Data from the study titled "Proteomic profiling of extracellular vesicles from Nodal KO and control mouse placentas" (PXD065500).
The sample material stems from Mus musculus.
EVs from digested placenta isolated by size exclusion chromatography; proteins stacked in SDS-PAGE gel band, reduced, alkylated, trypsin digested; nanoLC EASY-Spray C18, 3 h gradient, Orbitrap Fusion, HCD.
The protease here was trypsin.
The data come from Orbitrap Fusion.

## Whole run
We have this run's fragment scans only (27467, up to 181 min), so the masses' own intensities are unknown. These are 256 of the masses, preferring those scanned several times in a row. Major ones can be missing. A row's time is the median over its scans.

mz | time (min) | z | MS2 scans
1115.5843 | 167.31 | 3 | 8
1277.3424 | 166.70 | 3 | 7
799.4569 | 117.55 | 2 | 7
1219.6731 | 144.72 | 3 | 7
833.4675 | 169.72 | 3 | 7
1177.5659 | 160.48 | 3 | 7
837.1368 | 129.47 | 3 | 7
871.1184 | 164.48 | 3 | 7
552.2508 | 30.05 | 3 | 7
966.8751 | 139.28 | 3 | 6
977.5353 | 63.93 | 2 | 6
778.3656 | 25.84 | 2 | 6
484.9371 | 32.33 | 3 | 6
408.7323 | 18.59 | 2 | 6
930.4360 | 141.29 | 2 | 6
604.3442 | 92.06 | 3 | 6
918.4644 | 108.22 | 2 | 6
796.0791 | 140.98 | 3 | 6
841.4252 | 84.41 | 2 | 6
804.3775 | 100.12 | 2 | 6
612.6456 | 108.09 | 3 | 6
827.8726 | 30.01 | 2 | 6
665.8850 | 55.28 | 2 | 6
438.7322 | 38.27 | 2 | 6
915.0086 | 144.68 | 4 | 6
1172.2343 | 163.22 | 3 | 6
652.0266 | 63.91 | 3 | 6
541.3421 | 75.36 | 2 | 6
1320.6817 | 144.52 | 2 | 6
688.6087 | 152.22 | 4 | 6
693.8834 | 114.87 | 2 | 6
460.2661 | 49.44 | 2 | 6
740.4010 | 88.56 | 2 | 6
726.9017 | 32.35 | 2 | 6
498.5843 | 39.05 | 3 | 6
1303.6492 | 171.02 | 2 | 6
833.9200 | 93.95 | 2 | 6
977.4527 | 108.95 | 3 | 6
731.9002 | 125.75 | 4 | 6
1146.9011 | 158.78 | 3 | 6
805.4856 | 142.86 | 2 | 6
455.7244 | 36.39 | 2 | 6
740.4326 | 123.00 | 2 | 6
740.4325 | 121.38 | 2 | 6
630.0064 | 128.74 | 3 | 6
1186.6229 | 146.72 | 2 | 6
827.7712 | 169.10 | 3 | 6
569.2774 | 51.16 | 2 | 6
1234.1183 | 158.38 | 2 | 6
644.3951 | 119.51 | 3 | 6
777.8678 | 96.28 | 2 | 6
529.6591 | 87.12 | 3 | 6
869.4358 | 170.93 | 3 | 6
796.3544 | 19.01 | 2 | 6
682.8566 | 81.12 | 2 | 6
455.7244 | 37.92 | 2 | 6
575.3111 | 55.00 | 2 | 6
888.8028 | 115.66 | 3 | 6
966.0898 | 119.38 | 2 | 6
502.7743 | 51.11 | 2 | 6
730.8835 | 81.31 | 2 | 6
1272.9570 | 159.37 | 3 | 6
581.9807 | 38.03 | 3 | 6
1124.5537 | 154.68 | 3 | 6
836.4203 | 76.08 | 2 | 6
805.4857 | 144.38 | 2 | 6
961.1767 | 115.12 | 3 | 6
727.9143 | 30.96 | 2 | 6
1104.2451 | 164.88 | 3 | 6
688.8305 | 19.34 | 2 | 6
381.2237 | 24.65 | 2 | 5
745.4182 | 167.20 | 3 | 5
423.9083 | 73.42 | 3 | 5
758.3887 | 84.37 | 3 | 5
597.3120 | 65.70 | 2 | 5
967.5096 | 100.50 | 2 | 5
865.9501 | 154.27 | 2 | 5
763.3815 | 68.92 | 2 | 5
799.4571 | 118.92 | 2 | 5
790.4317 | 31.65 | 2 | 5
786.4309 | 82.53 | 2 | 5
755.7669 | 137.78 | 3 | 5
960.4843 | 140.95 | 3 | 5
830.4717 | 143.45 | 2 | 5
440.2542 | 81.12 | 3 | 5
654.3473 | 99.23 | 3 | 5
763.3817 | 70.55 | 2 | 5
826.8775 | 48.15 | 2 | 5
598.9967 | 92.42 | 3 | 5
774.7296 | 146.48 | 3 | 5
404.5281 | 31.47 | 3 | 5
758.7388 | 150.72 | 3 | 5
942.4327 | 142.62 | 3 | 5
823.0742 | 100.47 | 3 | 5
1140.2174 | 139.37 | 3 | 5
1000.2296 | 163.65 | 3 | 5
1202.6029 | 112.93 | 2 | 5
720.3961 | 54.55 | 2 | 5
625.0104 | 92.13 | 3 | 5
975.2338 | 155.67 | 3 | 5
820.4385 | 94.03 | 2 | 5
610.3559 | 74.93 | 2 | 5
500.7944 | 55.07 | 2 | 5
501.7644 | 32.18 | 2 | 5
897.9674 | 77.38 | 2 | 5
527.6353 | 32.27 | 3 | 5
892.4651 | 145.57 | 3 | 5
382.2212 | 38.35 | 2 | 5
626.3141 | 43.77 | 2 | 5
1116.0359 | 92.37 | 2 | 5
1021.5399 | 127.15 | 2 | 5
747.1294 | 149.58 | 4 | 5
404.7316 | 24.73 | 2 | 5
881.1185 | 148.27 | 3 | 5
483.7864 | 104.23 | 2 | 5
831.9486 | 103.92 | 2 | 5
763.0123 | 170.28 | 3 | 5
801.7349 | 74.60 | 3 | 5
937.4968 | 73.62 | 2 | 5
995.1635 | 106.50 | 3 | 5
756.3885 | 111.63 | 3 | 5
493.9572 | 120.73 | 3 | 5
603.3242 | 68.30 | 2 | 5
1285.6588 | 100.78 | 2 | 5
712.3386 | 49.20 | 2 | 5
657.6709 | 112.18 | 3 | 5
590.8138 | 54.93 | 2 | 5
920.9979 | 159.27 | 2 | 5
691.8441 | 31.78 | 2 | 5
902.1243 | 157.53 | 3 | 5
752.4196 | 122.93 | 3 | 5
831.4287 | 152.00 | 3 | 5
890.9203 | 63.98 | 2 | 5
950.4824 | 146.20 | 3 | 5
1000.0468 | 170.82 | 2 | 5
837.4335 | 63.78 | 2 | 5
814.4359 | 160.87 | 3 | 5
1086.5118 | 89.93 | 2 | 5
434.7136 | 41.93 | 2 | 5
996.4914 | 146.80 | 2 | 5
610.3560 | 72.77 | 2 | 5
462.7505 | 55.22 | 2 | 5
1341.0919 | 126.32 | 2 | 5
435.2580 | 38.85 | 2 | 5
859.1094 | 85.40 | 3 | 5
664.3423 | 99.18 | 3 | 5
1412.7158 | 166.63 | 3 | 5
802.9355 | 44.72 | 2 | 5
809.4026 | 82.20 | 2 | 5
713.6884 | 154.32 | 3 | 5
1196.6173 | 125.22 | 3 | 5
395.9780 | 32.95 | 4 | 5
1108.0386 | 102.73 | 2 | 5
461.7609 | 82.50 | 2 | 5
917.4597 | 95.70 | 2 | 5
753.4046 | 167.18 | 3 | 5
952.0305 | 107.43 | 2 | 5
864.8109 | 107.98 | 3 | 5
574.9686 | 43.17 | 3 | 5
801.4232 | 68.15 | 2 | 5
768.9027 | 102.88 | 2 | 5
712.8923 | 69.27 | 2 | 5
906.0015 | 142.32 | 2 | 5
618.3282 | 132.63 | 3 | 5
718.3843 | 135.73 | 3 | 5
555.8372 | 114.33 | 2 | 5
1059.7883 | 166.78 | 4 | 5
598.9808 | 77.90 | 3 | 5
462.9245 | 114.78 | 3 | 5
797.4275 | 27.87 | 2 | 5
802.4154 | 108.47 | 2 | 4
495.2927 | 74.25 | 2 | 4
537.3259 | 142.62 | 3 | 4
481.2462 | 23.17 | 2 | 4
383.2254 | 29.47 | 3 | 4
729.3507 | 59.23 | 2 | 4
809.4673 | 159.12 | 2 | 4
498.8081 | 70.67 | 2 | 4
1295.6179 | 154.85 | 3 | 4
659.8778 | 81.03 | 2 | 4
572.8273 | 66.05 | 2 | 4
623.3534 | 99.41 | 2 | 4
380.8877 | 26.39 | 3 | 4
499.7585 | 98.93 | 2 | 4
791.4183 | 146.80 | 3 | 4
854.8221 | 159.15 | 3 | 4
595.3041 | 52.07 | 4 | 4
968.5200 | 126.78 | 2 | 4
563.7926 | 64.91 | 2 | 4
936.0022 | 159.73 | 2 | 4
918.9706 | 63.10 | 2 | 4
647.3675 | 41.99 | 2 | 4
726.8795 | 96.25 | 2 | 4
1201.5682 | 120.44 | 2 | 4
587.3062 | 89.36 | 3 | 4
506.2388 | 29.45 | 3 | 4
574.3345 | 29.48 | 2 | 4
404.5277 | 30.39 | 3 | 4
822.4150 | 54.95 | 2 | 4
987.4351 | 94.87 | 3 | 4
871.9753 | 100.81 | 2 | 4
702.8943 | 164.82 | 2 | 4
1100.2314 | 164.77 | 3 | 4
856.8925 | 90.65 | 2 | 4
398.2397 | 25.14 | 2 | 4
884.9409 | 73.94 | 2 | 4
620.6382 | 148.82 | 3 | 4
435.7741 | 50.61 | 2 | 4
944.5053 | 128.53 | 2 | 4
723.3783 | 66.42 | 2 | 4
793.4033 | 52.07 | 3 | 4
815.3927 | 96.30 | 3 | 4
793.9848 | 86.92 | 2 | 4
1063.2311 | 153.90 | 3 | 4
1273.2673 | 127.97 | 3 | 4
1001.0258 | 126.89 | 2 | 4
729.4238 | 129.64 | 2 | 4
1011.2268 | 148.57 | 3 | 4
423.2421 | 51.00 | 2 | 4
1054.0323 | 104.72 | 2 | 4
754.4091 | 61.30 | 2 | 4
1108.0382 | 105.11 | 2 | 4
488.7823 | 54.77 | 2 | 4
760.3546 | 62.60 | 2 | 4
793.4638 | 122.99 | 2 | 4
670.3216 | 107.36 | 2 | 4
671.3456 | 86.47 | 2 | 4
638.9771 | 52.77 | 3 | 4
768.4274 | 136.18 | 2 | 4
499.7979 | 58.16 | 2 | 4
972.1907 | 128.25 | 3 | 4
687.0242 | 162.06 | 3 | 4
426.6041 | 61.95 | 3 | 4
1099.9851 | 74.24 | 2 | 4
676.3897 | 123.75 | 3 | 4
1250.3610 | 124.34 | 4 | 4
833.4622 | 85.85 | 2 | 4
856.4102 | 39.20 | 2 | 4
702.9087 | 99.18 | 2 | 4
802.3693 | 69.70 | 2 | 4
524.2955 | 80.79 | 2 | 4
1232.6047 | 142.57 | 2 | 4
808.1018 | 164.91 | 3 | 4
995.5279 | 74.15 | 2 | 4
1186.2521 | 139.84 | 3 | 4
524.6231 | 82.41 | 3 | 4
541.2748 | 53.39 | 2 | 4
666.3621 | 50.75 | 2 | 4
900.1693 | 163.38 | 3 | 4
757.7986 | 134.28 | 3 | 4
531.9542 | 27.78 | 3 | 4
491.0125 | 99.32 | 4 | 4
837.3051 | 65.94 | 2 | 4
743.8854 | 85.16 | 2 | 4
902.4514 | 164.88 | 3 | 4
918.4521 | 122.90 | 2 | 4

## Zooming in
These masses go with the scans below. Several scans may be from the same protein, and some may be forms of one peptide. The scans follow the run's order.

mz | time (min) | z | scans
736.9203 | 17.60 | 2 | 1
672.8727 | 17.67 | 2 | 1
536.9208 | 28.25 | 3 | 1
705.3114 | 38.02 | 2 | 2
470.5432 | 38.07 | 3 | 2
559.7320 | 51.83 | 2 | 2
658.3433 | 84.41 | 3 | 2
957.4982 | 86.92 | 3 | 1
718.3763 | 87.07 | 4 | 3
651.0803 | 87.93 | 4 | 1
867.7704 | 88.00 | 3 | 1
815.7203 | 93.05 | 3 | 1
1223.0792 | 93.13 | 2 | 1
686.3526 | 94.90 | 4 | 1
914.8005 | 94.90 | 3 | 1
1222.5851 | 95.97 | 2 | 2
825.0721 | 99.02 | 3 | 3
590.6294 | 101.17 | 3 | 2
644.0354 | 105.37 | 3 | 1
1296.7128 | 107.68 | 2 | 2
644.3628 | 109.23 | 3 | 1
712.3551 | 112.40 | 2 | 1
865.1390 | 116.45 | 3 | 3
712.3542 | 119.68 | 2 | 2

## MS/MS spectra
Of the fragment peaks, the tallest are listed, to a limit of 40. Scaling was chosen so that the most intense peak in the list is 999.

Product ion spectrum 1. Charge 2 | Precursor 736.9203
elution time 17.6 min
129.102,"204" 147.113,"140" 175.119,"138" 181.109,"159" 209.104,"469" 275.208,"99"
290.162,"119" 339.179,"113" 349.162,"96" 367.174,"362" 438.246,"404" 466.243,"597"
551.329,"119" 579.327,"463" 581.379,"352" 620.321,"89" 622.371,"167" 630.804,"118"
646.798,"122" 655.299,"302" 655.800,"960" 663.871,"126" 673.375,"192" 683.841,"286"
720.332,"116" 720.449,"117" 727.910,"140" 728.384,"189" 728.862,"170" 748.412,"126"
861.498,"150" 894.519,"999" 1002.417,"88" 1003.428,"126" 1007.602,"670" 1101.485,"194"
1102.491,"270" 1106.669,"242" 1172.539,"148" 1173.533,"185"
Peptide: AGTHVLPVTQGHKK
P(correct): 90%
Other candidates: n/a
Explained peaks: 129.102 y1-H2O; 147.113 y1; 275.208 y2; 339.179 a4; 349.162 b4-H2O; 367.174 b4; 438.246 a5; 466.243 b5; 551.329 a6; 579.327 b6; 620.321 internal-PVTQGH; 622.371 y11++; 663.871 b13++; 727.910 precursor-H2O++; 894.519 y8; 1007.602 y9; 1106.669 y10

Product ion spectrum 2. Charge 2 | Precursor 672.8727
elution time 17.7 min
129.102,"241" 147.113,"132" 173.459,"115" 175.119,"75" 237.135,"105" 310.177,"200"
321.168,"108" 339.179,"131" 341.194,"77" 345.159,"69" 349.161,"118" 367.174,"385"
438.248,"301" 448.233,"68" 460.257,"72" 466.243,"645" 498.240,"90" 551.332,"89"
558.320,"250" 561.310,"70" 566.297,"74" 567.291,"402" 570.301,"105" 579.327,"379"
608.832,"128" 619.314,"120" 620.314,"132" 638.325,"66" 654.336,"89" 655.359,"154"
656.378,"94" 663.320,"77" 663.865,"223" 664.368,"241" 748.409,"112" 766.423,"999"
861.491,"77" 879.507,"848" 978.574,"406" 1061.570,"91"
Compared with scan 1, the neutral mass is about 128.10 Da lighter. The peaks in common include scan 1's b4, b5, b6 and y1. Moved by the same mass, divided by the ion's charge: scan 1's y8 to 766.423 (y7 here), y9 to 879.507 (y8 here), y10 to 978.574 (y9 here), y11++ to 558.320 (y10++ here).
Peptide: AGTHVLPVTQGHK
P(correct): 99%
Other candidates: n/a
Explained peaks: 129.102 y1-H2O; 147.113 y1; 237.135 internal-HV; 339.179 a4; 341.194 y3; 349.161 b4-H2O; 367.174 b4; 438.248 a5; 448.233 b5-H2O; 466.243 b5; 551.332 a6; 558.320 y10++; 561.310 b6-H2O; 570.301 y5; 579.327 b6; 620.314 internal-PVTQGH; 663.865 precursor-H2O++; 664.368 precursor-NH3++; 748.409 y7-H2O; 766.423 y7; 861.491 y8-H2O; 879.507 y8; 978.574 y9; 1061.570 b11

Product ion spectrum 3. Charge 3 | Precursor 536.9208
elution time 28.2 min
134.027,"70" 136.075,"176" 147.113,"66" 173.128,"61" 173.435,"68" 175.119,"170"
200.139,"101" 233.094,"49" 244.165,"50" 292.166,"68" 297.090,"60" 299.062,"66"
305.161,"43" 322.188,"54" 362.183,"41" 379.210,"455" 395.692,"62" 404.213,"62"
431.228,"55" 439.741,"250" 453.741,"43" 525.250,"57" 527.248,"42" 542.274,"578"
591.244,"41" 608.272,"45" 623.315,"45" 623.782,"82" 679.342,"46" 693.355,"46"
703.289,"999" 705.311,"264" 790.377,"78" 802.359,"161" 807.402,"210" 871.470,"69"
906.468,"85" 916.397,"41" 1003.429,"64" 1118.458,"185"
Peptide: AKYKDSNVC[+58.0055]YGFR
P(correct): 90%
Other candidates: n/a
Explained peaks: 136.075 imm(Y); 175.119 y1; 200.139 b2; 292.166 internal-KY; 305.161 y2-NH3; 322.188 y2; 362.183 y3-NH3; 379.210 y3; 395.692 b7-NH3++; 453.741 b8++; 525.250 y4-NH3; 542.274 y4; 623.782 y10++; 693.355 b6; 703.289 y5; 705.311 y11++; 790.377 b7-NH3; 802.359 y6; 807.402 b7; 906.468 b8; 916.397 y7; 1003.429 y8; 1118.458 y9

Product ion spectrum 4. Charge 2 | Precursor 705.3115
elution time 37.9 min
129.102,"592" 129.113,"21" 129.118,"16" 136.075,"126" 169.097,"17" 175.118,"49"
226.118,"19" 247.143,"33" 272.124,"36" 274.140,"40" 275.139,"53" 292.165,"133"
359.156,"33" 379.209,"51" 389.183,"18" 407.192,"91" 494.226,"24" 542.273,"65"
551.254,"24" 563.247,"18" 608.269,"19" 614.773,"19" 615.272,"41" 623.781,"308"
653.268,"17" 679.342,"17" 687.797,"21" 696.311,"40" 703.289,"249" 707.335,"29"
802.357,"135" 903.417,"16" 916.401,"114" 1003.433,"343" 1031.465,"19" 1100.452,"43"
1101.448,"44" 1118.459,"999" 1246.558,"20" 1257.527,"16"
Compared with scan 3, this peptide measures about 199.13 Da lighter. The peaks in common include that scan's y3, y4, y5, y6, y7, y8, y9 and y10++. Shifted by that mass: scan 3's b6 to 494.226 (b4 here), b7 to 608.269 (b5 here), b8 to 707.335 (b6 here).
Peptide: YKDSNVC[+58.0055]YGFR
P(correct): 90%
Other candidates: n/a
Explained peaks: 129.113 imm(R); 136.075 imm(Y); 175.118 y1; 275.139 b2-NH3; 292.165 b2; 379.209 y3; 389.183 b3-H2O; 407.192 b3; 494.226 b4; 542.273 y4; 608.269 b5; 614.773 y10-H2O++; 615.272 y10-NH3++; 623.781 y10++; 679.342 a6; 696.311 precursor-H2O++; 703.289 y5; 707.335 b6; 802.357 y6; 916.401 y7; 1003.433 y8; 1100.452 y9-H2O; 1101.448 y9-H2O iso1; 1118.459 y9; 1246.558 y10

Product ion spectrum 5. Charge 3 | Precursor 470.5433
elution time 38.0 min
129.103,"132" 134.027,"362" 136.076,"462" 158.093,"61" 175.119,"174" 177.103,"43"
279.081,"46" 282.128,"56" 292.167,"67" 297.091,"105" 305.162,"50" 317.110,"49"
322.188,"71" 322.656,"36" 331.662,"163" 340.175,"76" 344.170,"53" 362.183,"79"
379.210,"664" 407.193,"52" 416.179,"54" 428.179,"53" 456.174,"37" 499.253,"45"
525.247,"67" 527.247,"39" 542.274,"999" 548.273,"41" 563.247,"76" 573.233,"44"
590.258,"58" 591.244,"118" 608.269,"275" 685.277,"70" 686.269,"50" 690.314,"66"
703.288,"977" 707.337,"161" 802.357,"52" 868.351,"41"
The same neutral mass as scan 4, at another charge and at about the same time. Recurring here: scan 4's b3, b5, b6, y1, y3, y4, y5 and y6.
Peptide: YKDSNVC[+58.0055]YGFR
P(correct): 90%
Other candidates: n/a
Explained peaks: 136.076 imm(Y); 158.093 y1-NH3; 175.119 y1; 292.167 b2; 305.162 y2-NH3; 317.110 internal-DSN; 322.188 y2; 362.183 y3-NH3; 379.210 y3; 407.193 b3; 416.179 internal-DSNV; 525.247 y4-NH3; 542.274 y4; 590.258 b5-H2O; 591.244 b5-NH3; 608.269 b5; 690.314 b6-NH3; 703.288 y5; 707.337 b6; 802.357 y6; 868.351 b7

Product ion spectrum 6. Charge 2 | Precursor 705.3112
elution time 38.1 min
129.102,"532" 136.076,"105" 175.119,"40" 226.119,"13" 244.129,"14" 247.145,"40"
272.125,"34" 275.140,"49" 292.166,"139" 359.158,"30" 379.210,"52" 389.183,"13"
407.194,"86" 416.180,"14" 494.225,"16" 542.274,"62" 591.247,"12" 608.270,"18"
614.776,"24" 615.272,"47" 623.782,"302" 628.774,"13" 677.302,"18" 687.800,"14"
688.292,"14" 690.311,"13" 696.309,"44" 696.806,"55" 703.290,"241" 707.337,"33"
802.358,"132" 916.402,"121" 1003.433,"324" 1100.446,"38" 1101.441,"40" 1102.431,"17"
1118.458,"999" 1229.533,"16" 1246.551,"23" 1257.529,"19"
The same neutral mass as scan 5, at another charge and at about the same time. The peaks in common include scan 5's b3, b5, b6, y1, y3, y4, y5 and y6.
Peptide: YKDSNVC[+58.0055]YGFR
P(correct): 90%
Other candidates: n/a
Explained peaks: 136.076 imm(Y); 175.119 y1; 244.129 internal-KD; 275.140 b2-NH3; 292.166 b2; 379.210 y3; 389.183 b3-H2O; 407.194 b3; 416.180 internal-DSNV; 494.225 b4; 542.274 y4; 591.247 b5-NH3; 608.270 b5; 614.776 y10-H2O++; 615.272 y10-NH3++; 623.782 y10++; 690.311 b6-NH3; 696.309 precursor-H2O++; 696.806 precursor-NH3++; 703.290 y5; 707.337 b6; 802.358 y6; 916.402 y7; 1003.433 y8; 1100.446 y9-H2O; 1101.441 y9-NH3; 1102.431 y9-NH3 iso1; 1118.458 y9; 1229.533 y10-NH3; 1246.551 y10

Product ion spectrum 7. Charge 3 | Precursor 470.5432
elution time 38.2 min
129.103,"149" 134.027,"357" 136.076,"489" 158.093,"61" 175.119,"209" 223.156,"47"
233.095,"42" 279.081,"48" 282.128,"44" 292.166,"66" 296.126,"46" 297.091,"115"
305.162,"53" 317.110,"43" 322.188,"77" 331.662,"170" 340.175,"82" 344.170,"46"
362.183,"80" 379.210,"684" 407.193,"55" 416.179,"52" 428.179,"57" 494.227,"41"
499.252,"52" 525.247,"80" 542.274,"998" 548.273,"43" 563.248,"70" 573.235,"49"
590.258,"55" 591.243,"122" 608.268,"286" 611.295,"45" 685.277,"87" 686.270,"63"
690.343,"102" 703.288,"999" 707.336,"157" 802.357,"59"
Same neutral mass as scan 6, at another charge and at about the same time. Shared peaks include scan 6's b4, b5, b6, y1, y3, y4, y5 and y6.
Peptide: YKDSNVC[+58.0055]YGFR
P(correct): 90%
Other candidates: n/a
Explained peaks: 136.076 imm(Y); 158.093 y1-NH3; 175.119 y1; 292.166 b2; 296.126 b5-NH3++; 305.162 y2-NH3; 317.110 internal-DSN; 322.188 y2; 362.183 y3-NH3; 379.210 y3; 407.193 b3; 416.179 internal-DSNV; 494.227 b4; 525.247 y4-NH3; 542.274 y4; 590.258 b5-H2O; 591.243 b5-NH3; 608.268 b5; 703.288 y5; 707.336 b6; 802.357 y6

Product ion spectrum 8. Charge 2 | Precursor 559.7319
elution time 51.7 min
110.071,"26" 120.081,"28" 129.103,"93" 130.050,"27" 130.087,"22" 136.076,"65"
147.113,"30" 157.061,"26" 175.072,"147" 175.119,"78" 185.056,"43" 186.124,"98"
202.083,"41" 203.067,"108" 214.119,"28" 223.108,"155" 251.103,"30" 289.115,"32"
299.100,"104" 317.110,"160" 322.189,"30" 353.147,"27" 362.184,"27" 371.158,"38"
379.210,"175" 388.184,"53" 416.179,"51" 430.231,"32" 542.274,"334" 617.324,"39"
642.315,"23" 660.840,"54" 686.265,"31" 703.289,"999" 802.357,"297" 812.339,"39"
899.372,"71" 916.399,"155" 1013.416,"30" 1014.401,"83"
Against scan 7, the neutral mass is about 291.16 Da lighter. The peaks in common include scan 7's y1, y2, y3, y4, y5 and y6. Shifted by that mass: scan 7's b4 to 203.067 (b2 here), b5 to 317.110 (b3 here), b6 to 416.179 (b4 here).
Peptide: DSNVC[+58.0055]YGFR
P(correct): 90%
Other candidates: n/a
Explained peaks: 120.081 imm(F); 136.076 imm(Y); 175.072 a2; 175.119 y1; 185.056 b2-H2O; 186.124 internal-NV-CO; 202.083 internal-SN; 203.067 b2; 214.119 internal-NV; 289.115 a3; 299.100 b3-H2O; 317.110 b3; 322.189 y2; 362.184 y3-NH3; 379.210 y3; 388.184 a4; 416.179 b4; 542.274 y4; 686.265 y5-NH3; 703.289 y5; 802.357 y6; 899.372 y7-NH3; 916.399 y7

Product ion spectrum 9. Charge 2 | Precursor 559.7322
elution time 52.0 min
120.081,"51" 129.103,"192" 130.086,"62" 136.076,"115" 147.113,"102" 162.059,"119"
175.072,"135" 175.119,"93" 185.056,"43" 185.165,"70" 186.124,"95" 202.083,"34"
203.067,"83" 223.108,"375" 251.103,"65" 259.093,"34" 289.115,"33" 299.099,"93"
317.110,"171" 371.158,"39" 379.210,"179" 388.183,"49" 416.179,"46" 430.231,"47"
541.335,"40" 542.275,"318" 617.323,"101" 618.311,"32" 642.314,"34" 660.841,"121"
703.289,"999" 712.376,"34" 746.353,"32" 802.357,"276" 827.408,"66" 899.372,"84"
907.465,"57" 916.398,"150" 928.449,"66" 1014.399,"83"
Same precursor as scan 8 and at about the same time. Recurring here: that scan's b3, b4, y1, y3, y4, y5, y6 and y7.
Peptide: DSNVC[+58.0055]YGFR
P(correct): 90%
Other candidates: n/a
Explained peaks: 120.081 imm(F); 136.076 imm(Y); 175.072 a2; 175.119 y1; 185.056 b2-H2O; 202.083 internal-SN; 203.067 b2; 289.115 a3; 299.099 b3-H2O; 317.110 b3; 379.210 y3; 388.183 a4; 416.179 b4; 542.275 y4; 703.289 y5; 802.357 y6; 899.372 y7-NH3; 916.398 y7

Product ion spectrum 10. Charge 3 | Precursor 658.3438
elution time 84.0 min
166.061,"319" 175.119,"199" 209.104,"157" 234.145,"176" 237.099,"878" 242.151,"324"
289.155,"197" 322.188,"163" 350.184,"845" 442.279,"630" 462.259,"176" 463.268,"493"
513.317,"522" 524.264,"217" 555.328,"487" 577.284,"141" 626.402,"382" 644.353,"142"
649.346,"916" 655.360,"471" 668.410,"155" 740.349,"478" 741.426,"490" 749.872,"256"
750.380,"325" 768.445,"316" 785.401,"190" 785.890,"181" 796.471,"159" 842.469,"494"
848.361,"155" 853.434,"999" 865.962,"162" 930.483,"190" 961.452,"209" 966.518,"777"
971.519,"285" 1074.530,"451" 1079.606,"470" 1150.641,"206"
Peptide: GHFSILISM(ox)ETDLAPVAR
P(correct): 99%
Other candidates: n/a
Explained peaks: 175.119 y1; 442.279 y4; 513.317 y5; 524.264 b5-H2O; 626.402 y6; 655.360 b6; 741.426 y7; 768.445 b7; 842.469 y8; 971.519 y9

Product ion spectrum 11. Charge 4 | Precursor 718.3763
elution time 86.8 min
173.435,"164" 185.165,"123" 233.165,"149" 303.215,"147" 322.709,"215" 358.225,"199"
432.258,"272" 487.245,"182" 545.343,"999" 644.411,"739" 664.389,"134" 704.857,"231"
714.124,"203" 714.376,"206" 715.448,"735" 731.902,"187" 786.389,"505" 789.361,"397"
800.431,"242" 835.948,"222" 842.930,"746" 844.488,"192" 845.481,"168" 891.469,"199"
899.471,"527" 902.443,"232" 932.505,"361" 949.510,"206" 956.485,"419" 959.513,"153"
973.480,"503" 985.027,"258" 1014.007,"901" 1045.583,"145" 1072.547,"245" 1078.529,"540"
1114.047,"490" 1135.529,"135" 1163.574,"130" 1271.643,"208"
Peptide: LRC[+58.0055]EQTLAVQAHYILNDEAVLERK
P(correct): 90%
Other candidates: n/a
Explained peaks: 303.215 y2; 322.709 y5++; 358.225 y6++; 432.258 y3; 487.245 b8++; 545.343 y4; 644.411 y5; 704.857 b12++; 714.124 precursor-NH3++++; 714.376 precursor-NH3++++ iso1; 715.448 y6; 731.902 y12++; 786.389 b13++; 789.361 b6; 800.431 y13++; 835.948 y14++; 842.930 b14++; 844.488 y7; 845.481 y7 iso1; 891.469 y15-NH3++; 899.471 b15++; 902.443 b7; 949.510 y16++; 956.485 b16++; 959.513 y8; 973.480 b8; 985.027 y17++; 1014.007 b17++; 1072.547 b9; 1078.529 b18++; 1114.047 b19++; 1163.574 b20++; 1271.643 b11

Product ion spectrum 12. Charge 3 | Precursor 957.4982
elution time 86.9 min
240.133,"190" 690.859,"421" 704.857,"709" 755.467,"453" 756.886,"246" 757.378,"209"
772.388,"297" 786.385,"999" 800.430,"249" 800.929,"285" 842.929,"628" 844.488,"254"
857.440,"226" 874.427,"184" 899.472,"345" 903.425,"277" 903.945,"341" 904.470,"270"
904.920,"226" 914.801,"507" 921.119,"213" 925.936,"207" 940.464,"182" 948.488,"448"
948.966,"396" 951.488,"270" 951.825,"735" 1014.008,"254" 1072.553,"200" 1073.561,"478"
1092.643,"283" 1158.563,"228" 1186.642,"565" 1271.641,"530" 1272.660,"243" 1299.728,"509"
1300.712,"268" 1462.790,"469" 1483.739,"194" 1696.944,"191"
Same neutral mass as scan 11, at another charge and at about the same time. Shared peaks include that scan's b11, b12++, b13++, b14++, b15++, b17++, y7 and y13++.
Peptide: LRC[+58.0055]EQTLAVQAHYILNDEAVLERK
P(correct): 90%
Other candidates: n/a
Explained peaks: 704.857 b12++; 786.385 b13++; 800.430 y13++; 800.929 y13++ iso1; 842.929 b14++; 844.488 y7; 899.472 b15++; 951.488 precursor-H2O+++; 951.825 precursor-NH3+++; 1014.008 b17++; 1072.553 b9; 1073.561 y9; 1186.642 y10; 1271.641 b11; 1272.660 b11 iso1; 1299.728 y11; 1300.712 y11 iso1; 1462.790 y12

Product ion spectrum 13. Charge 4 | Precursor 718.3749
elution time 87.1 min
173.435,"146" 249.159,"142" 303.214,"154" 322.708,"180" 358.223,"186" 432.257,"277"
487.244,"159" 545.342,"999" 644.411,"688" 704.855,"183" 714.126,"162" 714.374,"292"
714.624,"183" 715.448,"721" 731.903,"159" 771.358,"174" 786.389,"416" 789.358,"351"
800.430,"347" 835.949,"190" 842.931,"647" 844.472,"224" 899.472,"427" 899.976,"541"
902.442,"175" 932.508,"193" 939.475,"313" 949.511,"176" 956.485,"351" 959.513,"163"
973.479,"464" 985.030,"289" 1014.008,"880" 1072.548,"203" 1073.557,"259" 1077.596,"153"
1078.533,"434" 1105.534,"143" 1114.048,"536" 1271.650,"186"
The same neutral mass as scan 12, at another charge and at about the same time. Recurring here: that scan's b11, b12++, b13++, b14++, b15++, b17++, y9 and y13++.
Peptide: LRC[+58.0055]EQTLAVQAHYILNDEAVLERK
P(correct): 90%
Other candidates: n/a
Explained peaks: 303.214 y2; 322.708 y5++; 432.257 y3; 487.244 b8++; 545.342 y4; 644.411 y5; 704.855 b12++; 714.126 precursor-NH3++++; 714.374 precursor-NH3++++ iso1; 714.624 precursor-NH3++++ iso2; 715.448 y6; 731.903 y12++; 786.389 b13++; 789.358 b6; 800.430 y13++; 835.949 y14++; 842.931 b14++; 899.472 b15++; 899.976 y15++; 902.442 b7; 949.511 y16++; 956.485 b16++; 959.513 y8; 973.479 b8; 985.030 y17++; 1014.008 b17++; 1072.548 b9; 1073.557 y9; 1078.533 b18++; 1105.534 b19-NH3++; 1114.048 b19++; 1271.650 b11

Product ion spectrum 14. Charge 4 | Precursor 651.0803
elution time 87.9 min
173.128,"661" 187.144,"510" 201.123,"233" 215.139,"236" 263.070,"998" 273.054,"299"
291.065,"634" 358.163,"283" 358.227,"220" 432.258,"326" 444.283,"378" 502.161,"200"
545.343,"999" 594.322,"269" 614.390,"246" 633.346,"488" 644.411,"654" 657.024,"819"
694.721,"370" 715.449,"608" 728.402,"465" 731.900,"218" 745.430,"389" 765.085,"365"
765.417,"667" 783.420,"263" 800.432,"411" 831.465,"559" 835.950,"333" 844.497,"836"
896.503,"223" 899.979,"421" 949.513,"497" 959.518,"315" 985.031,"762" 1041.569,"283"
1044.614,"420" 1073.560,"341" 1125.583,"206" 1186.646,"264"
Compared with scan 13, the neutral mass is about 269.18 Da lighter. Recurring here: scan 13's y8, y9, y12++, y13++, y14++, y15++, y16++ and y17++.
Peptide: C[+58.0055]EQTLAVQAHYILNDEAVLERK
P(correct): 90%
Other candidates: n/a
Explained peaks: 187.144 internal-TL-CO; 215.139 internal-TL; 263.070 a2; 273.054 b2-H2O; 291.065 b2; 358.227 y6++; 432.258 y3; 502.161 b4-H2O; 545.343 y4; 633.346 y16+++; 644.411 y5; 657.024 y17+++; 694.721 y18+++; 715.449 y6; 728.402 y19+++; 731.900 y12++; 800.432 y13++; 835.950 y14++; 844.497 y7; 899.979 y15++; 949.513 y16++; 959.518 y8; 985.031 y17++; 1041.569 y18++; 1073.560 y9; 1186.646 y10
Looks chimeric with: TGVSIVMGIPTVK, charge 2, m/z 651.38; its peaks: 444.283 y4; 614.390 y6; 745.430 y7; 1044.614 y10

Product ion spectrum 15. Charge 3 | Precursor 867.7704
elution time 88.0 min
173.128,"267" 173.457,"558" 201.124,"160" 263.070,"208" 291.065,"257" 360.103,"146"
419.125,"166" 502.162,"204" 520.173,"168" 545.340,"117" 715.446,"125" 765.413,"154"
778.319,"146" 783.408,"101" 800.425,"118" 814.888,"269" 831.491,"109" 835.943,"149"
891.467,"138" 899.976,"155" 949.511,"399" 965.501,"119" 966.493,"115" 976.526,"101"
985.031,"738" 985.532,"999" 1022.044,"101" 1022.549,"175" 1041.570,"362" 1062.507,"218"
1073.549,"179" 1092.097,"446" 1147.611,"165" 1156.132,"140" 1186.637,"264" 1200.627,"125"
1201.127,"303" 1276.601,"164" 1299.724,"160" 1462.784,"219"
Same neutral mass as scan 14, in a different charge state and at about the same time. Shared peaks include scan 14's y9, y10, y13++, y14++, y15++, y16++, y17++ and y18++.
Peptide: C[+58.0055]EQTLAVQAHYILNDEAVLERK
P(correct): 90%
Other candidates: n/a
Explained peaks: 263.070 a2; 291.065 b2; 419.125 b3; 502.162 b4-H2O; 520.173 b4; 545.340 y4; 715.446 y6; 800.425 y13++; 835.943 y14++; 891.467 y15-NH3++; 899.976 y15++; 949.511 y16++; 976.526 y17-NH3++; 985.031 y17++; 985.532 y17++ iso1; 1041.570 y18++; 1073.549 y9; 1092.097 y19++; 1147.611 y20-NH3++; 1156.132 y20++; 1186.637 y10; 1299.724 y11; 1462.784 y12

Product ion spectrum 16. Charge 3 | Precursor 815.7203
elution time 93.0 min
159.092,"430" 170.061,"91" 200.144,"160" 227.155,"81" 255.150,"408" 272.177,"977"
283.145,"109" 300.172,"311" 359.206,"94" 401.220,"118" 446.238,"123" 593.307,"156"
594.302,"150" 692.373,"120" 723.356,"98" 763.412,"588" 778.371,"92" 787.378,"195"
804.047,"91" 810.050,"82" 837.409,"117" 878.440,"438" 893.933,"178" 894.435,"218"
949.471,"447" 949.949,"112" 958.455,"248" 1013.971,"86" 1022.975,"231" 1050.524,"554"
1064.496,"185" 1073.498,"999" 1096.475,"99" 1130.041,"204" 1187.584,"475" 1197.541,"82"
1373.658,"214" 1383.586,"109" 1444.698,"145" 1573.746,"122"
Peptide: WLTEENVEAWHTAN(deam)AVFSPSR
P(correct): 99%
Other candidates: n/a
Explained peaks: 159.092 imm(W); 272.177 a2; 300.172 b2; 359.206 y3; 401.220 b3; 446.238 y4; 593.307 y5; 594.302 y11++; 692.373 y6; 763.412 y7; 778.371 y14-H2O++; 787.378 y14++; 810.050 precursor-NH3+++; 878.440 y8; 893.933 y16++; 894.435 y16++ iso1; 949.471 y9; 949.949 y17-NH3++; 958.455 y17++; 1013.971 y18-H2O++; 1022.975 y18++; 1050.524 y10; 1064.496 y19-H2O++; 1073.498 y19++; 1130.041 y20++; 1187.584 y11; 1373.658 y12; 1444.698 y13; 1573.746 y14

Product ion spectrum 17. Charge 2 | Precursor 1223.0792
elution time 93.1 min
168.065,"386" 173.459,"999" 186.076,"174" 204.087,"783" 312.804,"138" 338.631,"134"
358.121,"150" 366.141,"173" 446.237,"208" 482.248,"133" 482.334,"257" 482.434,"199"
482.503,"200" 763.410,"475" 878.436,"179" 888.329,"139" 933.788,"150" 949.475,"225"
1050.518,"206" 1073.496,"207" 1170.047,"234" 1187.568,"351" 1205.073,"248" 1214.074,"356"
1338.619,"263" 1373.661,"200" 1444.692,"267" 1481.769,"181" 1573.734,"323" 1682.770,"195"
Same neutral mass as scan 16, in a different charge state and at about the same time. Recurring here: that scan's y8, y9, y10, y11, y12, y13, y14 and y19++.
Peptide: WLTEENVEAWHTAN(deam)AVFSPSR
P(correct): 99%
Other candidates: n/a
Explained peaks: 446.237 y4; 763.410 y7; 878.436 y8; 949.475 y9; 1050.518 y10; 1073.496 y19++; 1187.568 y11; 1214.074 precursor-H2O++; 1373.661 y12; 1444.692 y13; 1573.734 y14

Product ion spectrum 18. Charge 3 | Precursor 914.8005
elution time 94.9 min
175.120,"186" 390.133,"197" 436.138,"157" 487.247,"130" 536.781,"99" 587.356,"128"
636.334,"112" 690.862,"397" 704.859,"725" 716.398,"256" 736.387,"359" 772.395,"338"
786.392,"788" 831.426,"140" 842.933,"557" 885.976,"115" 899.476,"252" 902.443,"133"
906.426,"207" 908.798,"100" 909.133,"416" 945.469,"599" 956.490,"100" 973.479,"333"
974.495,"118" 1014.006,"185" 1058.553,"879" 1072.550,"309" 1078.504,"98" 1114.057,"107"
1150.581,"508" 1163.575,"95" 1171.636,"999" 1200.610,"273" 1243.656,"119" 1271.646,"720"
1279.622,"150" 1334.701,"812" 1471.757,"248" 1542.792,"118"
Relative to scan 13, this peptide measures about 128.09 Da lighter. Shared peaks include scan 13's b11, b12++, b13++, b14++, b15++, b16++, b17++ and b19++. Moved by the same mass, divided by the ion's charge: that scan's y2 to 175.120 (y1 here), y6 to 587.356 (y5 here), y8 to 831.426 (y7 here), y9 to 945.469 (y8 here), y13++ to 736.387 (y12++ here).
Peptide: LRC[+58.0055]EQTLAVQAHYILNDEAVLER
P(correct): 90%
Other candidates: n/a
Explained peaks: 175.120 y1; 487.247 b8++; 536.781 b9++; 587.356 y5; 636.334 b11++; 704.859 b12++; 716.398 y6; 736.387 y12++; 786.392 b13++; 831.426 y7; 842.933 b14++; 899.476 b15++; 902.443 b7; 908.798 precursor-H2O+++; 909.133 precursor-NH3+++; 945.469 y8; 956.490 b16++; 973.479 b8; 974.495 b8 iso1; 1014.006 b17++; 1058.553 y9; 1072.550 b9; 1114.057 b19++; 1163.575 b20++; 1171.636 y10; 1200.610 b10; 1243.656 a11; 1271.646 b11; 1334.701 y11; 1471.757 y12; 1542.792 y13

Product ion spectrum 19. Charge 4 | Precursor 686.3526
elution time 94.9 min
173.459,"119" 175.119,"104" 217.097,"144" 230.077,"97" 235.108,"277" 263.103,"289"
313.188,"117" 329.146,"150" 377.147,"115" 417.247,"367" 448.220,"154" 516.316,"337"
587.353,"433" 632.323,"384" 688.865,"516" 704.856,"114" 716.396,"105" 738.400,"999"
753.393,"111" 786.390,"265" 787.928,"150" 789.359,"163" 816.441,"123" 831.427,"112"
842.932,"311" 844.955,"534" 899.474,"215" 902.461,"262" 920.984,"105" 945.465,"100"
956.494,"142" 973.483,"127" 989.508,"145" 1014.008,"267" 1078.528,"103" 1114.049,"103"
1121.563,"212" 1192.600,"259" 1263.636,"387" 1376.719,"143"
The same neutral mass as scan 18, in a different charge state and at about the same time. The peaks in common include that scan's b16++, b17++, b19++, y1, y5, y6, y7 and y8.
Peptide: LRC[+58.0055]EQTLAVQAHYILNDEAVLER
P(correct): 90%
Other candidates: n/a
Explained peaks: 175.119 y1; 230.077 internal-ND; 417.247 y3; 516.316 y4; 587.353 y5; 704.856 b12++; 716.396 y6; 786.390 b13++; 789.359 b6; 831.427 y7; 842.932 b14++; 899.474 b15++; 920.984 y16++; 945.465 y8; 956.494 b16++; 973.483 b8; 1014.008 b17++; 1078.528 b18++; 1114.049 b19++

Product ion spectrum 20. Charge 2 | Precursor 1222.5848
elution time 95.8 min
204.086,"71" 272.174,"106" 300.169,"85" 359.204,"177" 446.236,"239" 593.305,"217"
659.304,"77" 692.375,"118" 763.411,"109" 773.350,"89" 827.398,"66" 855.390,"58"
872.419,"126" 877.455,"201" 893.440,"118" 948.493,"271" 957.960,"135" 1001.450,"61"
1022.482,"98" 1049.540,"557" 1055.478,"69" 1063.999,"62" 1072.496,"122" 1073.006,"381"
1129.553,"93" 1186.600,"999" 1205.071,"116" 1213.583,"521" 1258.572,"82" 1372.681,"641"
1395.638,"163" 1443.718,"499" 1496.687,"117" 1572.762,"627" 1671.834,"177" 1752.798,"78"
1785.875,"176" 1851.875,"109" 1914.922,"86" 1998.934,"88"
Against scan 16, the neutral mass is about 0.98 Da lighter. The peaks in common include that scan's b2, y3, y4, y5, y6 and y7. Moved by the same mass: scan 16's y8 to 877.455, y9 to 948.493, y10 to 1049.540, y11 to 1186.600, y12 to 1372.681.
Peptide: WLTEENVEAWHTANAVFSPSR
P(correct): 99%
Other candidates: n/a
Explained peaks: 272.174 a2; 300.169 b2; 359.204 y3; 446.236 y4; 593.305 y5; 659.304 b5; 692.375 y6; 763.411 y7; 773.350 b6; 855.390 b7-NH3; 872.419 b7; 877.455 y8; 893.440 y16++; 948.493 y9; 957.960 y17++; 1022.482 y18++; 1049.540 y10; 1055.478 b9-NH3; 1063.999 y19-H2O++; 1072.496 b9; 1073.006 y19++; 1129.553 y20++; 1186.600 y11; 1213.583 precursor-H2O++; 1258.572 b10; 1372.681 y12; 1395.638 b11; 1443.718 y13; 1496.687 b12; 1572.762 y14; 1671.834 y15; 1752.798 b15; 1785.875 y16; 1851.875 b16; 1914.922 y17; 1998.934 b17

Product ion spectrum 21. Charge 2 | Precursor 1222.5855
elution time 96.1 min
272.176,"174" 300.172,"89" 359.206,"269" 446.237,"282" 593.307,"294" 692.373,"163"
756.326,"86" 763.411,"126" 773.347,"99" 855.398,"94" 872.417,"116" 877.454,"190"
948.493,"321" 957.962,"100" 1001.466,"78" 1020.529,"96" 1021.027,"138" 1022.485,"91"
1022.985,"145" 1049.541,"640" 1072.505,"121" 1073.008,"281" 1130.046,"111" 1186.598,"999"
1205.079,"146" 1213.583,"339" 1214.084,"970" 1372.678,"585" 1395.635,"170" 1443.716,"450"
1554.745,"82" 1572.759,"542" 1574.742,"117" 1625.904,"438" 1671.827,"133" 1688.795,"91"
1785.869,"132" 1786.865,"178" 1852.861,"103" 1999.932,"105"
The same precursor as scan 20 and at about the same time. Shared peaks include scan 20's y12, y13, y14, y15, y16, y17++, y18++ and y19++.
Peptide: WLTEENVEAWHTANAVFSPSR
P(correct): 99%
Other candidates: n/a
Explained peaks: 272.176 a2; 300.172 b2; 359.206 y3; 446.237 y4; 593.307 y5; 692.373 y6; 756.326 b6-NH3; 763.411 y7; 773.347 b6; 855.398 b7-NH3; 872.417 b7; 877.454 y8; 948.493 y9; 957.962 y17++; 1001.466 b8; 1022.485 y18++; 1022.985 y18++ iso1; 1049.541 y10; 1072.505 b9; 1073.008 y19++; 1186.598 y11; 1213.583 precursor-H2O++; 1214.084 precursor-NH3++; 1372.678 y12; 1395.635 b11; 1443.716 y13; 1554.745 y14-H2O; 1572.759 y14; 1671.827 y15; 1785.869 y16; 1786.865 y16 iso1

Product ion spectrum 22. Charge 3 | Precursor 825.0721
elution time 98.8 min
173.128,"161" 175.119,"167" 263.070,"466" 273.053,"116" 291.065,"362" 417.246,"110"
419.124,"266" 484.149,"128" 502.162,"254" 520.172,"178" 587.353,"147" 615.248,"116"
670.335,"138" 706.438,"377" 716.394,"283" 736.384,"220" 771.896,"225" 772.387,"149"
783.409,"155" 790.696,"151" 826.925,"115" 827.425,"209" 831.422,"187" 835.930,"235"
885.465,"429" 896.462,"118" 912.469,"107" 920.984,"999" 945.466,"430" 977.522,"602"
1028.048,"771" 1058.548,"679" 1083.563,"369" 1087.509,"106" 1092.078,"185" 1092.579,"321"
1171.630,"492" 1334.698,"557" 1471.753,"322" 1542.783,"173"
Compared with scan 15, this peptide measures about 128.09 Da lighter. Recurring here: that scan's b2, b3 and b4. Shifted by that mass: scan 15's y4 to 417.246 (y3 here), y6 to 587.353 (y5 here), y9 to 945.466 (y8 here), y10 to 1058.548 (y9 here), y11 to 1171.630 (y10 here).
Peptide: C[+58.0055]EQTLAVQAHYILNDEAVLER
P(correct): 90%
Other candidates: n/a
Explained peaks: 175.119 y1; 263.070 a2; 273.053 b2-H2O; 291.065 b2; 417.246 y3; 419.124 b3; 502.162 b4-H2O; 520.172 b4; 587.353 y5; 615.248 b5-H2O; 716.394 y6; 736.384 y12++; 771.896 y13++; 772.387 y13++ iso1; 826.925 y14-H2O++; 827.425 y14-NH3++; 831.422 y7; 835.930 y14++; 885.465 y15++; 912.469 y16-NH3++; 920.984 y16++; 945.466 y8; 977.522 y17++; 1028.048 y18++; 1058.548 y9; 1083.563 y19-NH3++; 1092.078 y19++; 1092.579 y19++ iso1; 1171.630 y10; 1334.698 y11; 1471.753 y12; 1542.783 y13

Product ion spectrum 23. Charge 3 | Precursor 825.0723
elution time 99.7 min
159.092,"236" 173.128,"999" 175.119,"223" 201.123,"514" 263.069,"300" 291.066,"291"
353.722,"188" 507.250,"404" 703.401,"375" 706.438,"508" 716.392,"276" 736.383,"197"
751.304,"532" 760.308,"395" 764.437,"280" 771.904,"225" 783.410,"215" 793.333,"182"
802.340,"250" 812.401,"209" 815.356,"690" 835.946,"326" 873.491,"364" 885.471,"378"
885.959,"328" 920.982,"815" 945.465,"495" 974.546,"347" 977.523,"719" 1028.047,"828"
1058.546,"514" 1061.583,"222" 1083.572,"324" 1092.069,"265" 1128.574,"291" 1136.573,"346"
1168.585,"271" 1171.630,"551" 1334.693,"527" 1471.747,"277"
Same precursor as scan 22. The peaks in common include that scan's y12, y12++, y13++, y15++, y16++, y17++, y18++ and y19++.
Peptide: C[+58.0055]EQTLAVQAHYILNDEAVLER
P(correct): 90%
Other candidates: n/a
Explained peaks: 175.119 y1; 263.069 a2; 291.066 b2; 716.392 y6; 736.383 y12++; 771.904 y13++; 885.471 y15++; 885.959 y15++ iso1; 920.982 y16++; 945.465 y8; 977.523 y17++; 1028.047 y18++; 1058.546 y9; 1083.572 y19-NH3++; 1092.069 y19++; 1171.630 y10; 1334.693 y11; 1471.747 y12
Looks chimeric with: TVEEVLGHFGVNESTGLSLEQVK, charge 3, m/z 824.76; its peaks: 201.123 b2; 703.401 y6; 974.546 y9; 1061.583 y10; 1168.585 b11

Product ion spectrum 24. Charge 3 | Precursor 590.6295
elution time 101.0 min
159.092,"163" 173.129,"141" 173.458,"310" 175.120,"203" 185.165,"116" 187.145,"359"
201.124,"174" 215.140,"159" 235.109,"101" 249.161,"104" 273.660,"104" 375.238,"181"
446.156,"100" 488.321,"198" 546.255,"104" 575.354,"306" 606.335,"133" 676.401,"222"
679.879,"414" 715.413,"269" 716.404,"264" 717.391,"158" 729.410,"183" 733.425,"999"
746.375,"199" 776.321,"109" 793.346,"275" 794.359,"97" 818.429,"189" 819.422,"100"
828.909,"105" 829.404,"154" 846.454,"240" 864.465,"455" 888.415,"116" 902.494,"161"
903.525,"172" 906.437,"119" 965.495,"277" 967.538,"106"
Peptide: FSINTDDIMGTSLTVR
P(correct): 99%
Other candidates: n/a
Explained peaks: 173.129 internal-SI-CO; 175.120 y1; 187.145 internal-LT-CO; 201.124 internal-SI; 215.140 internal-LT; 235.109 b2; 375.238 y3; 446.156 internal-NTDD; 488.321 y4; 546.255 b5-NH3; 575.354 y5; 676.401 y6; 715.413 y7-H2O; 716.404 y7-NH3; 733.425 y7; 776.321 b7-NH3; 793.346 b7; 794.359 b7 iso1; 846.454 y8-H2O; 864.465 y8; 888.415 b8-H2O

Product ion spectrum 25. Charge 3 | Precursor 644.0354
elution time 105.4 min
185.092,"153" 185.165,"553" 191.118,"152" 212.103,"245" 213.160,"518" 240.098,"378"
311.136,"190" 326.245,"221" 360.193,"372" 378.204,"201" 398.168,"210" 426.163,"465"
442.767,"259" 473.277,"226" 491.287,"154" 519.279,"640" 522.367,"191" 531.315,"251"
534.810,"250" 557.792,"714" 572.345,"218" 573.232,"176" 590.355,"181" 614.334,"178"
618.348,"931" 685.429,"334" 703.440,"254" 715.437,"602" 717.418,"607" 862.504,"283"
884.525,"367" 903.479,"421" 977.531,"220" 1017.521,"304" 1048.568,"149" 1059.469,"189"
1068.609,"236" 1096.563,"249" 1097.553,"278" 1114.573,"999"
Peptide: LVLYTILPNGEVVGDTVK
P(correct): 99%
Other candidates: n/a
Explained peaks: 185.165 a2; 212.103 internal-PN; 213.160 b2; 326.245 b3; 360.193 internal-LYT-H2O; 378.204 internal-LYT; 398.168 internal-PNGE; 491.287 internal-LYTI; 519.279 y5; 557.792 y11++; 572.345 b5-H2O; 590.355 b5; 614.334 y12++; 618.348 y6; 685.429 b6-H2O; 703.440 b6; 717.418 y7; 903.479 y9; 1017.521 y10; 1096.563 y11-H2O; 1097.553 y11-NH3; 1114.573 y11

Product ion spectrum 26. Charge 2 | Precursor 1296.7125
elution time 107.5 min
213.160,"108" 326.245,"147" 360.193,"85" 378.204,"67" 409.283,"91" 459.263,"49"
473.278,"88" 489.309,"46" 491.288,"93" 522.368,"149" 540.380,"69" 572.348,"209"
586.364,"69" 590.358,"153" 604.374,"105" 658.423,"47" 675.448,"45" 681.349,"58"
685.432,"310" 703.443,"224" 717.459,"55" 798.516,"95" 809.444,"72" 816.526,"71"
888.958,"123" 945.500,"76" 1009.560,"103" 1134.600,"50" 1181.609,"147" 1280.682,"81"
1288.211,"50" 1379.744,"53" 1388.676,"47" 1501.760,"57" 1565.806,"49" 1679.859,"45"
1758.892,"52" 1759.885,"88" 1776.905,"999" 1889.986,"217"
Against scan 25, this peptide measures about 662.33 Da heavier. The peaks in common include that scan's b2, b3, b5 and b6. Moved by the same mass: scan 25's y5 to 1181.609 (y10 here), y6 to 1280.682 (y11 here), y7 to 1379.744 (y12 here), y9 to 1565.806 (y14 here), y10 to 1679.859 (y15 here).
Peptide: LVLYTILPNGEVVGDTVKYEIEK
P(correct): 99%
Other candidates: n/a
Explained peaks: 213.160 b2; 326.245 b3; 360.193 internal-LYT-H2O; 378.204 internal-LYT; 489.309 b4; 491.288 internal-LYTI; 572.348 b5-H2O; 590.358 b5; 675.448 a6; 681.349 y5; 685.432 b6-H2O; 703.443 b6; 798.516 b7-H2O; 809.444 y6; 816.526 b7; 888.958 y16++; 945.500 y17++; 1009.560 y8; 1181.609 y10; 1280.682 y11; 1288.211 precursor-NH3++; 1379.744 y12; 1565.806 y14; 1679.859 y15; 1758.892 y16-H2O; 1759.885 y16-NH3; 1776.905 y16; 1889.986 y17

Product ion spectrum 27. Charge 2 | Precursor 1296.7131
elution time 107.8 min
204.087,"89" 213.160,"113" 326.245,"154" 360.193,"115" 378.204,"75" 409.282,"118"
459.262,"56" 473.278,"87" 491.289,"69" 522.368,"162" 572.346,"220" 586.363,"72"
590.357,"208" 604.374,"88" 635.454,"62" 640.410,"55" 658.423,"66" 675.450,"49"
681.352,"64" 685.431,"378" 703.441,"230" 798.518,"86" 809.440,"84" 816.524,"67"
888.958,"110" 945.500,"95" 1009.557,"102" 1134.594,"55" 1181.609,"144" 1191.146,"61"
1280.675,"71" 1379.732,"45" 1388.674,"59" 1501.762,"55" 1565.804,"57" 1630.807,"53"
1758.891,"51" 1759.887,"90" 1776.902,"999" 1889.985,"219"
Same precursor as scan 26 and at about the same time. Recurring here: scan 26's y10, y11, y12, y14, y16, y16++, y17 and y17++.
Peptide: LVLYTILPNGEVVGDTVKYEIEK
P(correct): 99%
Other candidates: n/a
Explained peaks: 213.160 b2; 326.245 b3; 360.193 internal-LYT-H2O; 378.204 internal-LYT; 491.289 internal-LYTI; 572.346 b5-H2O; 590.357 b5; 675.450 a6; 681.352 y5; 685.431 b6-H2O; 703.441 b6; 798.518 b7-H2O; 809.440 y6; 816.524 b7; 888.958 y16++; 945.500 y17++; 1009.557 y8; 1181.609 y10; 1280.675 y11; 1379.732 y12; 1565.804 y14; 1758.891 y16-H2O; 1759.887 y16-NH3; 1776.902 y16; 1889.985 y17

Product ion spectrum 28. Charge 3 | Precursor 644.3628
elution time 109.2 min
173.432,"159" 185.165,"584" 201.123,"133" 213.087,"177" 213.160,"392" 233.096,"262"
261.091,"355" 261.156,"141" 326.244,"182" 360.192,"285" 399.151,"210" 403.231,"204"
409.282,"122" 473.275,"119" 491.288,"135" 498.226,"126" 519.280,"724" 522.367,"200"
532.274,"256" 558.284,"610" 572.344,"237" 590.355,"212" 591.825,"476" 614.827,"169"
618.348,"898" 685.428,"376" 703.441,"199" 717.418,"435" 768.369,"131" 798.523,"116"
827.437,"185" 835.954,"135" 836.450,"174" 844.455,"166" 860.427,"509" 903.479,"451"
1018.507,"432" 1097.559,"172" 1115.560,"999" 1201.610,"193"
Relative to scan 25, the neutral mass is about 0.98 Da heavier. Recurring here: scan 25's b2, b3, b5, b6, y5, y6, y7 and y9. Shifted by that mass, divided by the ion's charge: scan 25's y10 to 1018.507, y11 to 1115.560, y11++ to 558.284, y12++ to 614.827.
Peptide: LVLYTILPN(deam)GEVVGDTVK
P(correct): 99%
Other candidates: n/a
Explained peaks: 185.165 a2; 201.123 internal-TV; 213.087 internal-PN(deam); 213.160 b2; 326.244 b3; 399.151 internal-PN(deam)GE; 491.288 internal-LYTI; 498.226 internal-PN(deam)GEV; 519.280 y5; 558.284 y11++; 572.344 b5-H2O; 590.355 b5; 614.827 y12++; 618.348 y6; 685.428 b6-H2O; 703.441 b6; 717.418 y7; 903.479 y9; 1018.507 y10; 1097.559 y11-H2O; 1115.560 y11

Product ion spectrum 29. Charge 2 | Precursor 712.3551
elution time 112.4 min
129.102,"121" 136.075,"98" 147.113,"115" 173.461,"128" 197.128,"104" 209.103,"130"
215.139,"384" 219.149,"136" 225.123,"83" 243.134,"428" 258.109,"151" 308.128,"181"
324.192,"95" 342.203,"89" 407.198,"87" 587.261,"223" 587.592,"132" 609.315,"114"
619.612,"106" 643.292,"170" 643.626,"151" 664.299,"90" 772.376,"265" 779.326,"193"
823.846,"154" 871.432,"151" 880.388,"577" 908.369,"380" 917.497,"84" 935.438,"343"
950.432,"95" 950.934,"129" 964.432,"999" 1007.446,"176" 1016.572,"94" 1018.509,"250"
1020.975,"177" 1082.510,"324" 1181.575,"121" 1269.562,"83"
Peptide: ELVFYYLMM(ox)AK
P(correct): 55%
Other candidates: ELVFYYLM(ox)MAK (45%)
Positional isomers that this scan does not fully resolve.
Explained peaks (best match): 129.102 y1-H2O; 136.075 imm(Y); 147.113 y1; 215.139 a2; 225.123 b2-H2O; 243.134 b2; 324.192 b3-H2O; 342.203 b3; 609.315 y5; 772.376 y6; 871.432 y7-CH4SO; 935.438 y7; 1018.509 y8-CH4SO; 1082.510 y8; 1181.575 y9

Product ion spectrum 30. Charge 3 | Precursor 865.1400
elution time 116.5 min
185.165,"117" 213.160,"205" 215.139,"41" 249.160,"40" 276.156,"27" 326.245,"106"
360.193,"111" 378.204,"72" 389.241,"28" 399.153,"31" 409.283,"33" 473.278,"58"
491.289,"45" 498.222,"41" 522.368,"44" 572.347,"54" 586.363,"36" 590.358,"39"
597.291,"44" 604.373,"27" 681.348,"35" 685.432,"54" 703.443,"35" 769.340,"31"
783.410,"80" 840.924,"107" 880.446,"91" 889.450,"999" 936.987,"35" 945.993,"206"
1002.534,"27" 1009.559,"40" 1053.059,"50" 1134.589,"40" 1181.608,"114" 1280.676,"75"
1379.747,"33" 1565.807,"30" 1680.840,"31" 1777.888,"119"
Relative to scan 27, the neutral mass is about 0.99 Da heavier. Shared peaks include scan 27's b5, b6, y5, y8, y10, y11, y12 and y14. Shifted by that mass, divided by the ion's charge: scan 27's y16 to 1777.888, y16++ to 889.450, y17++ to 945.993.
Peptide: LVLYTILPN(deam)GEVVGDTVKYEIEK
P(correct): 99%
Other candidates: n/a
Explained peaks: 185.165 a2; 213.160 b2; 215.139 internal-TI; 276.156 y2; 326.245 b3; 360.193 internal-LYT-H2O; 378.204 internal-LYT; 389.241 y3; 399.153 internal-PN(deam)GE; 491.289 internal-LYTI; 498.222 internal-PN(deam)GEV; 572.347 b5-H2O; 590.358 b5; 597.291 internal-PN(deam)GEVV; 681.348 y5; 685.432 b6-H2O; 703.443 b6; 783.410 y14++; 840.924 y15++; 880.446 y16-H2O++; 889.450 y16++; 936.987 y17-H2O++; 945.993 y17++; 1002.534 y18++; 1009.559 y8; 1053.059 y19++; 1134.589 y20++; 1181.608 y10; 1280.676 y11; 1379.747 y12; 1565.807 y14; 1680.840 y15; 1777.888 y16

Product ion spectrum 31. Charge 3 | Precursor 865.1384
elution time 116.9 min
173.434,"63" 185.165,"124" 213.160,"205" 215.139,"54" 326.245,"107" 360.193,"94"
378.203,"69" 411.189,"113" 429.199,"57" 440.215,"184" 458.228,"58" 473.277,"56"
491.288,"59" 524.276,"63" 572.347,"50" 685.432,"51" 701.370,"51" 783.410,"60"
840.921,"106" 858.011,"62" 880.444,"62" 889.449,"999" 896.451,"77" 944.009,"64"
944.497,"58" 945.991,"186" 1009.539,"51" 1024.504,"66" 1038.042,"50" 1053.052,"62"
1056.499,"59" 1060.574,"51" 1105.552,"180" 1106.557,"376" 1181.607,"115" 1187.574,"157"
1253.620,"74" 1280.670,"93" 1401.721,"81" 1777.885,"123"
Same precursor as scan 30 and at about the same time. The peaks in common include that scan's y10, y11, y14++, y15++, y16, y16++, y17++ and y19++.
Peptide: LVLYTILPN(deam)GEVVGDTVKYEIEK
P(correct): 90%
Other candidates: n/a
Explained peaks: 185.165 a2; 213.160 b2; 215.139 internal-TI; 326.245 b3; 360.193 internal-LYT-H2O; 378.203 internal-LYT; 491.288 internal-LYTI; 572.347 b5-H2O; 685.432 b6-H2O; 783.410 y14++; 840.921 y15++; 880.444 y16-H2O++; 889.449 y16++; 945.991 y17++; 1053.052 y19++; 1181.607 y10; 1280.670 y11; 1777.885 y16

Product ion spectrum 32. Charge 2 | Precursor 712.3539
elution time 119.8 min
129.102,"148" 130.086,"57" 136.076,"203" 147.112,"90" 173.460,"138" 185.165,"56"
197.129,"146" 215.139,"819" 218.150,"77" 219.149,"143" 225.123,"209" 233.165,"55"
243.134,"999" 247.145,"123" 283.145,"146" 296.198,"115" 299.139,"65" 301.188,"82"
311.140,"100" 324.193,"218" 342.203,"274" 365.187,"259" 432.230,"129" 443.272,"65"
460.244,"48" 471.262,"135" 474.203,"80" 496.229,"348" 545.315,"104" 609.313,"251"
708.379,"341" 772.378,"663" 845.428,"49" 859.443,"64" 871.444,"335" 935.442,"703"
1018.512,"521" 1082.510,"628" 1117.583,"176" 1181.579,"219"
Peptide: ELVFYYLMM(ox)AK
P(correct): 95%
Other candidates: n/a
Explained peaks: 129.102 y1-H2O; 130.086 y1-NH3; 136.076 imm(Y); 147.112 y1; 215.139 a2; 218.150 y2; 219.149 internal-VF-CO; 225.123 b2-H2O; 243.134 b2; 247.145 internal-VF; 283.145 internal-FY-CO; 301.188 y3-CH4SO; 311.140 internal-FY; 324.193 b3-H2O; 342.203 b3; 365.187 y3; 432.230 y4-CH4SO; 471.262 b4-H2O; 474.203 internal-FYY; 496.229 y4; 545.315 y5-CH4SO; 609.313 y5; 708.379 y6-CH4SO; 772.378 y6; 871.444 y7-CH4SO; 935.442 y7; 1018.512 y8-CH4SO; 1082.510 y8; 1117.583 y9-CH4SO; 1181.579 y9

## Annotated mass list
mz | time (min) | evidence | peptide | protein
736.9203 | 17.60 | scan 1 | AGTHVLPVTQGHKK | A2m
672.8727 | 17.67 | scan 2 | AGTHVLPVTQGHK | A2m
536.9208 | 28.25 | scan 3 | AKYKDSNVC[+58.0055]YGFR | A2m
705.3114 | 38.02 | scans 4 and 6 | YKDSNVC[+58.0055]YGFR | A2m
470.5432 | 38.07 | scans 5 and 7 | YKDSNVC[+58.0055]YGFR | A2m
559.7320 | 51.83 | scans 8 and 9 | DSNVC[+58.0055]YGFR | A2m
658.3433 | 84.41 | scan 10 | GHFSILISM(ox)ETDLAPVAR | A2m
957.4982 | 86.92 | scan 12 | LRC[+58.0055]EQTLAVQAHYILNDEAVLERK | A2m
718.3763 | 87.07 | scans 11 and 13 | LRC[+58.0055]EQTLAVQAHYILNDEAVLERK | A2m
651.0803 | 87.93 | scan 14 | C[+58.0055]EQTLAVQAHYILNDEAVLERK | A2m
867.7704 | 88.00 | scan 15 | C[+58.0055]EQTLAVQAHYILNDEAVLERK | A2m
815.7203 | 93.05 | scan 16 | WLTEENVEAWHTAN(deam)AVFSPSR | A2m
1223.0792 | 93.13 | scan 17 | WLTEENVEAWHTAN(deam)AVFSPSR | A2m
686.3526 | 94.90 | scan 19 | LRC[+58.0055]EQTLAVQAHYILNDEAVLER | A2m
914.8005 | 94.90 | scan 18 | LRC[+58.0055]EQTLAVQAHYILNDEAVLER | A2m
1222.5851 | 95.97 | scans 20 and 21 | WLTEENVEAWHTANAVFSPSR | A2m
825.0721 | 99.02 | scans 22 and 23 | C[+58.0055]EQTLAVQAHYILNDEAVLER | A2m
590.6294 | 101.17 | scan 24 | FSINTDDIMGTSLTVR | A2m
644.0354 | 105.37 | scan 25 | LVLYTILPNGEVVGDTVK | A2m
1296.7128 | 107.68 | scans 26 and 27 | LVLYTILPNGEVVGDTVKYEIEK | A2m
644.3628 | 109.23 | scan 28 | LVLYTILPN(deam)GEVVGDTVK | A2m
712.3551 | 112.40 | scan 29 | ELVFYYLMM(ox)AK (site uncertain) | A2m
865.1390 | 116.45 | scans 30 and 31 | LVLYTILPN(deam)GEVVGDTVKYEIEK | A2m
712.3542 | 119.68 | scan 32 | ELVFYYLMM(ox)AK | A2m

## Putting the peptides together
- Scans 1, 2, 3, 4, 5, 6, 7, 8, 9, 10, 11, 12, 13, 14, 15, 16, 17, 18, 19, 20, 21, 22, 23, 24, 25, 26, 27, 28, 29, 30, 31 and 32: 15 peptides of Alpha-2-macroglobulin-P (A2m, Q6GQT1). These scans cover residues 413-462, 474-508 and 514-568 of its 1474 residues.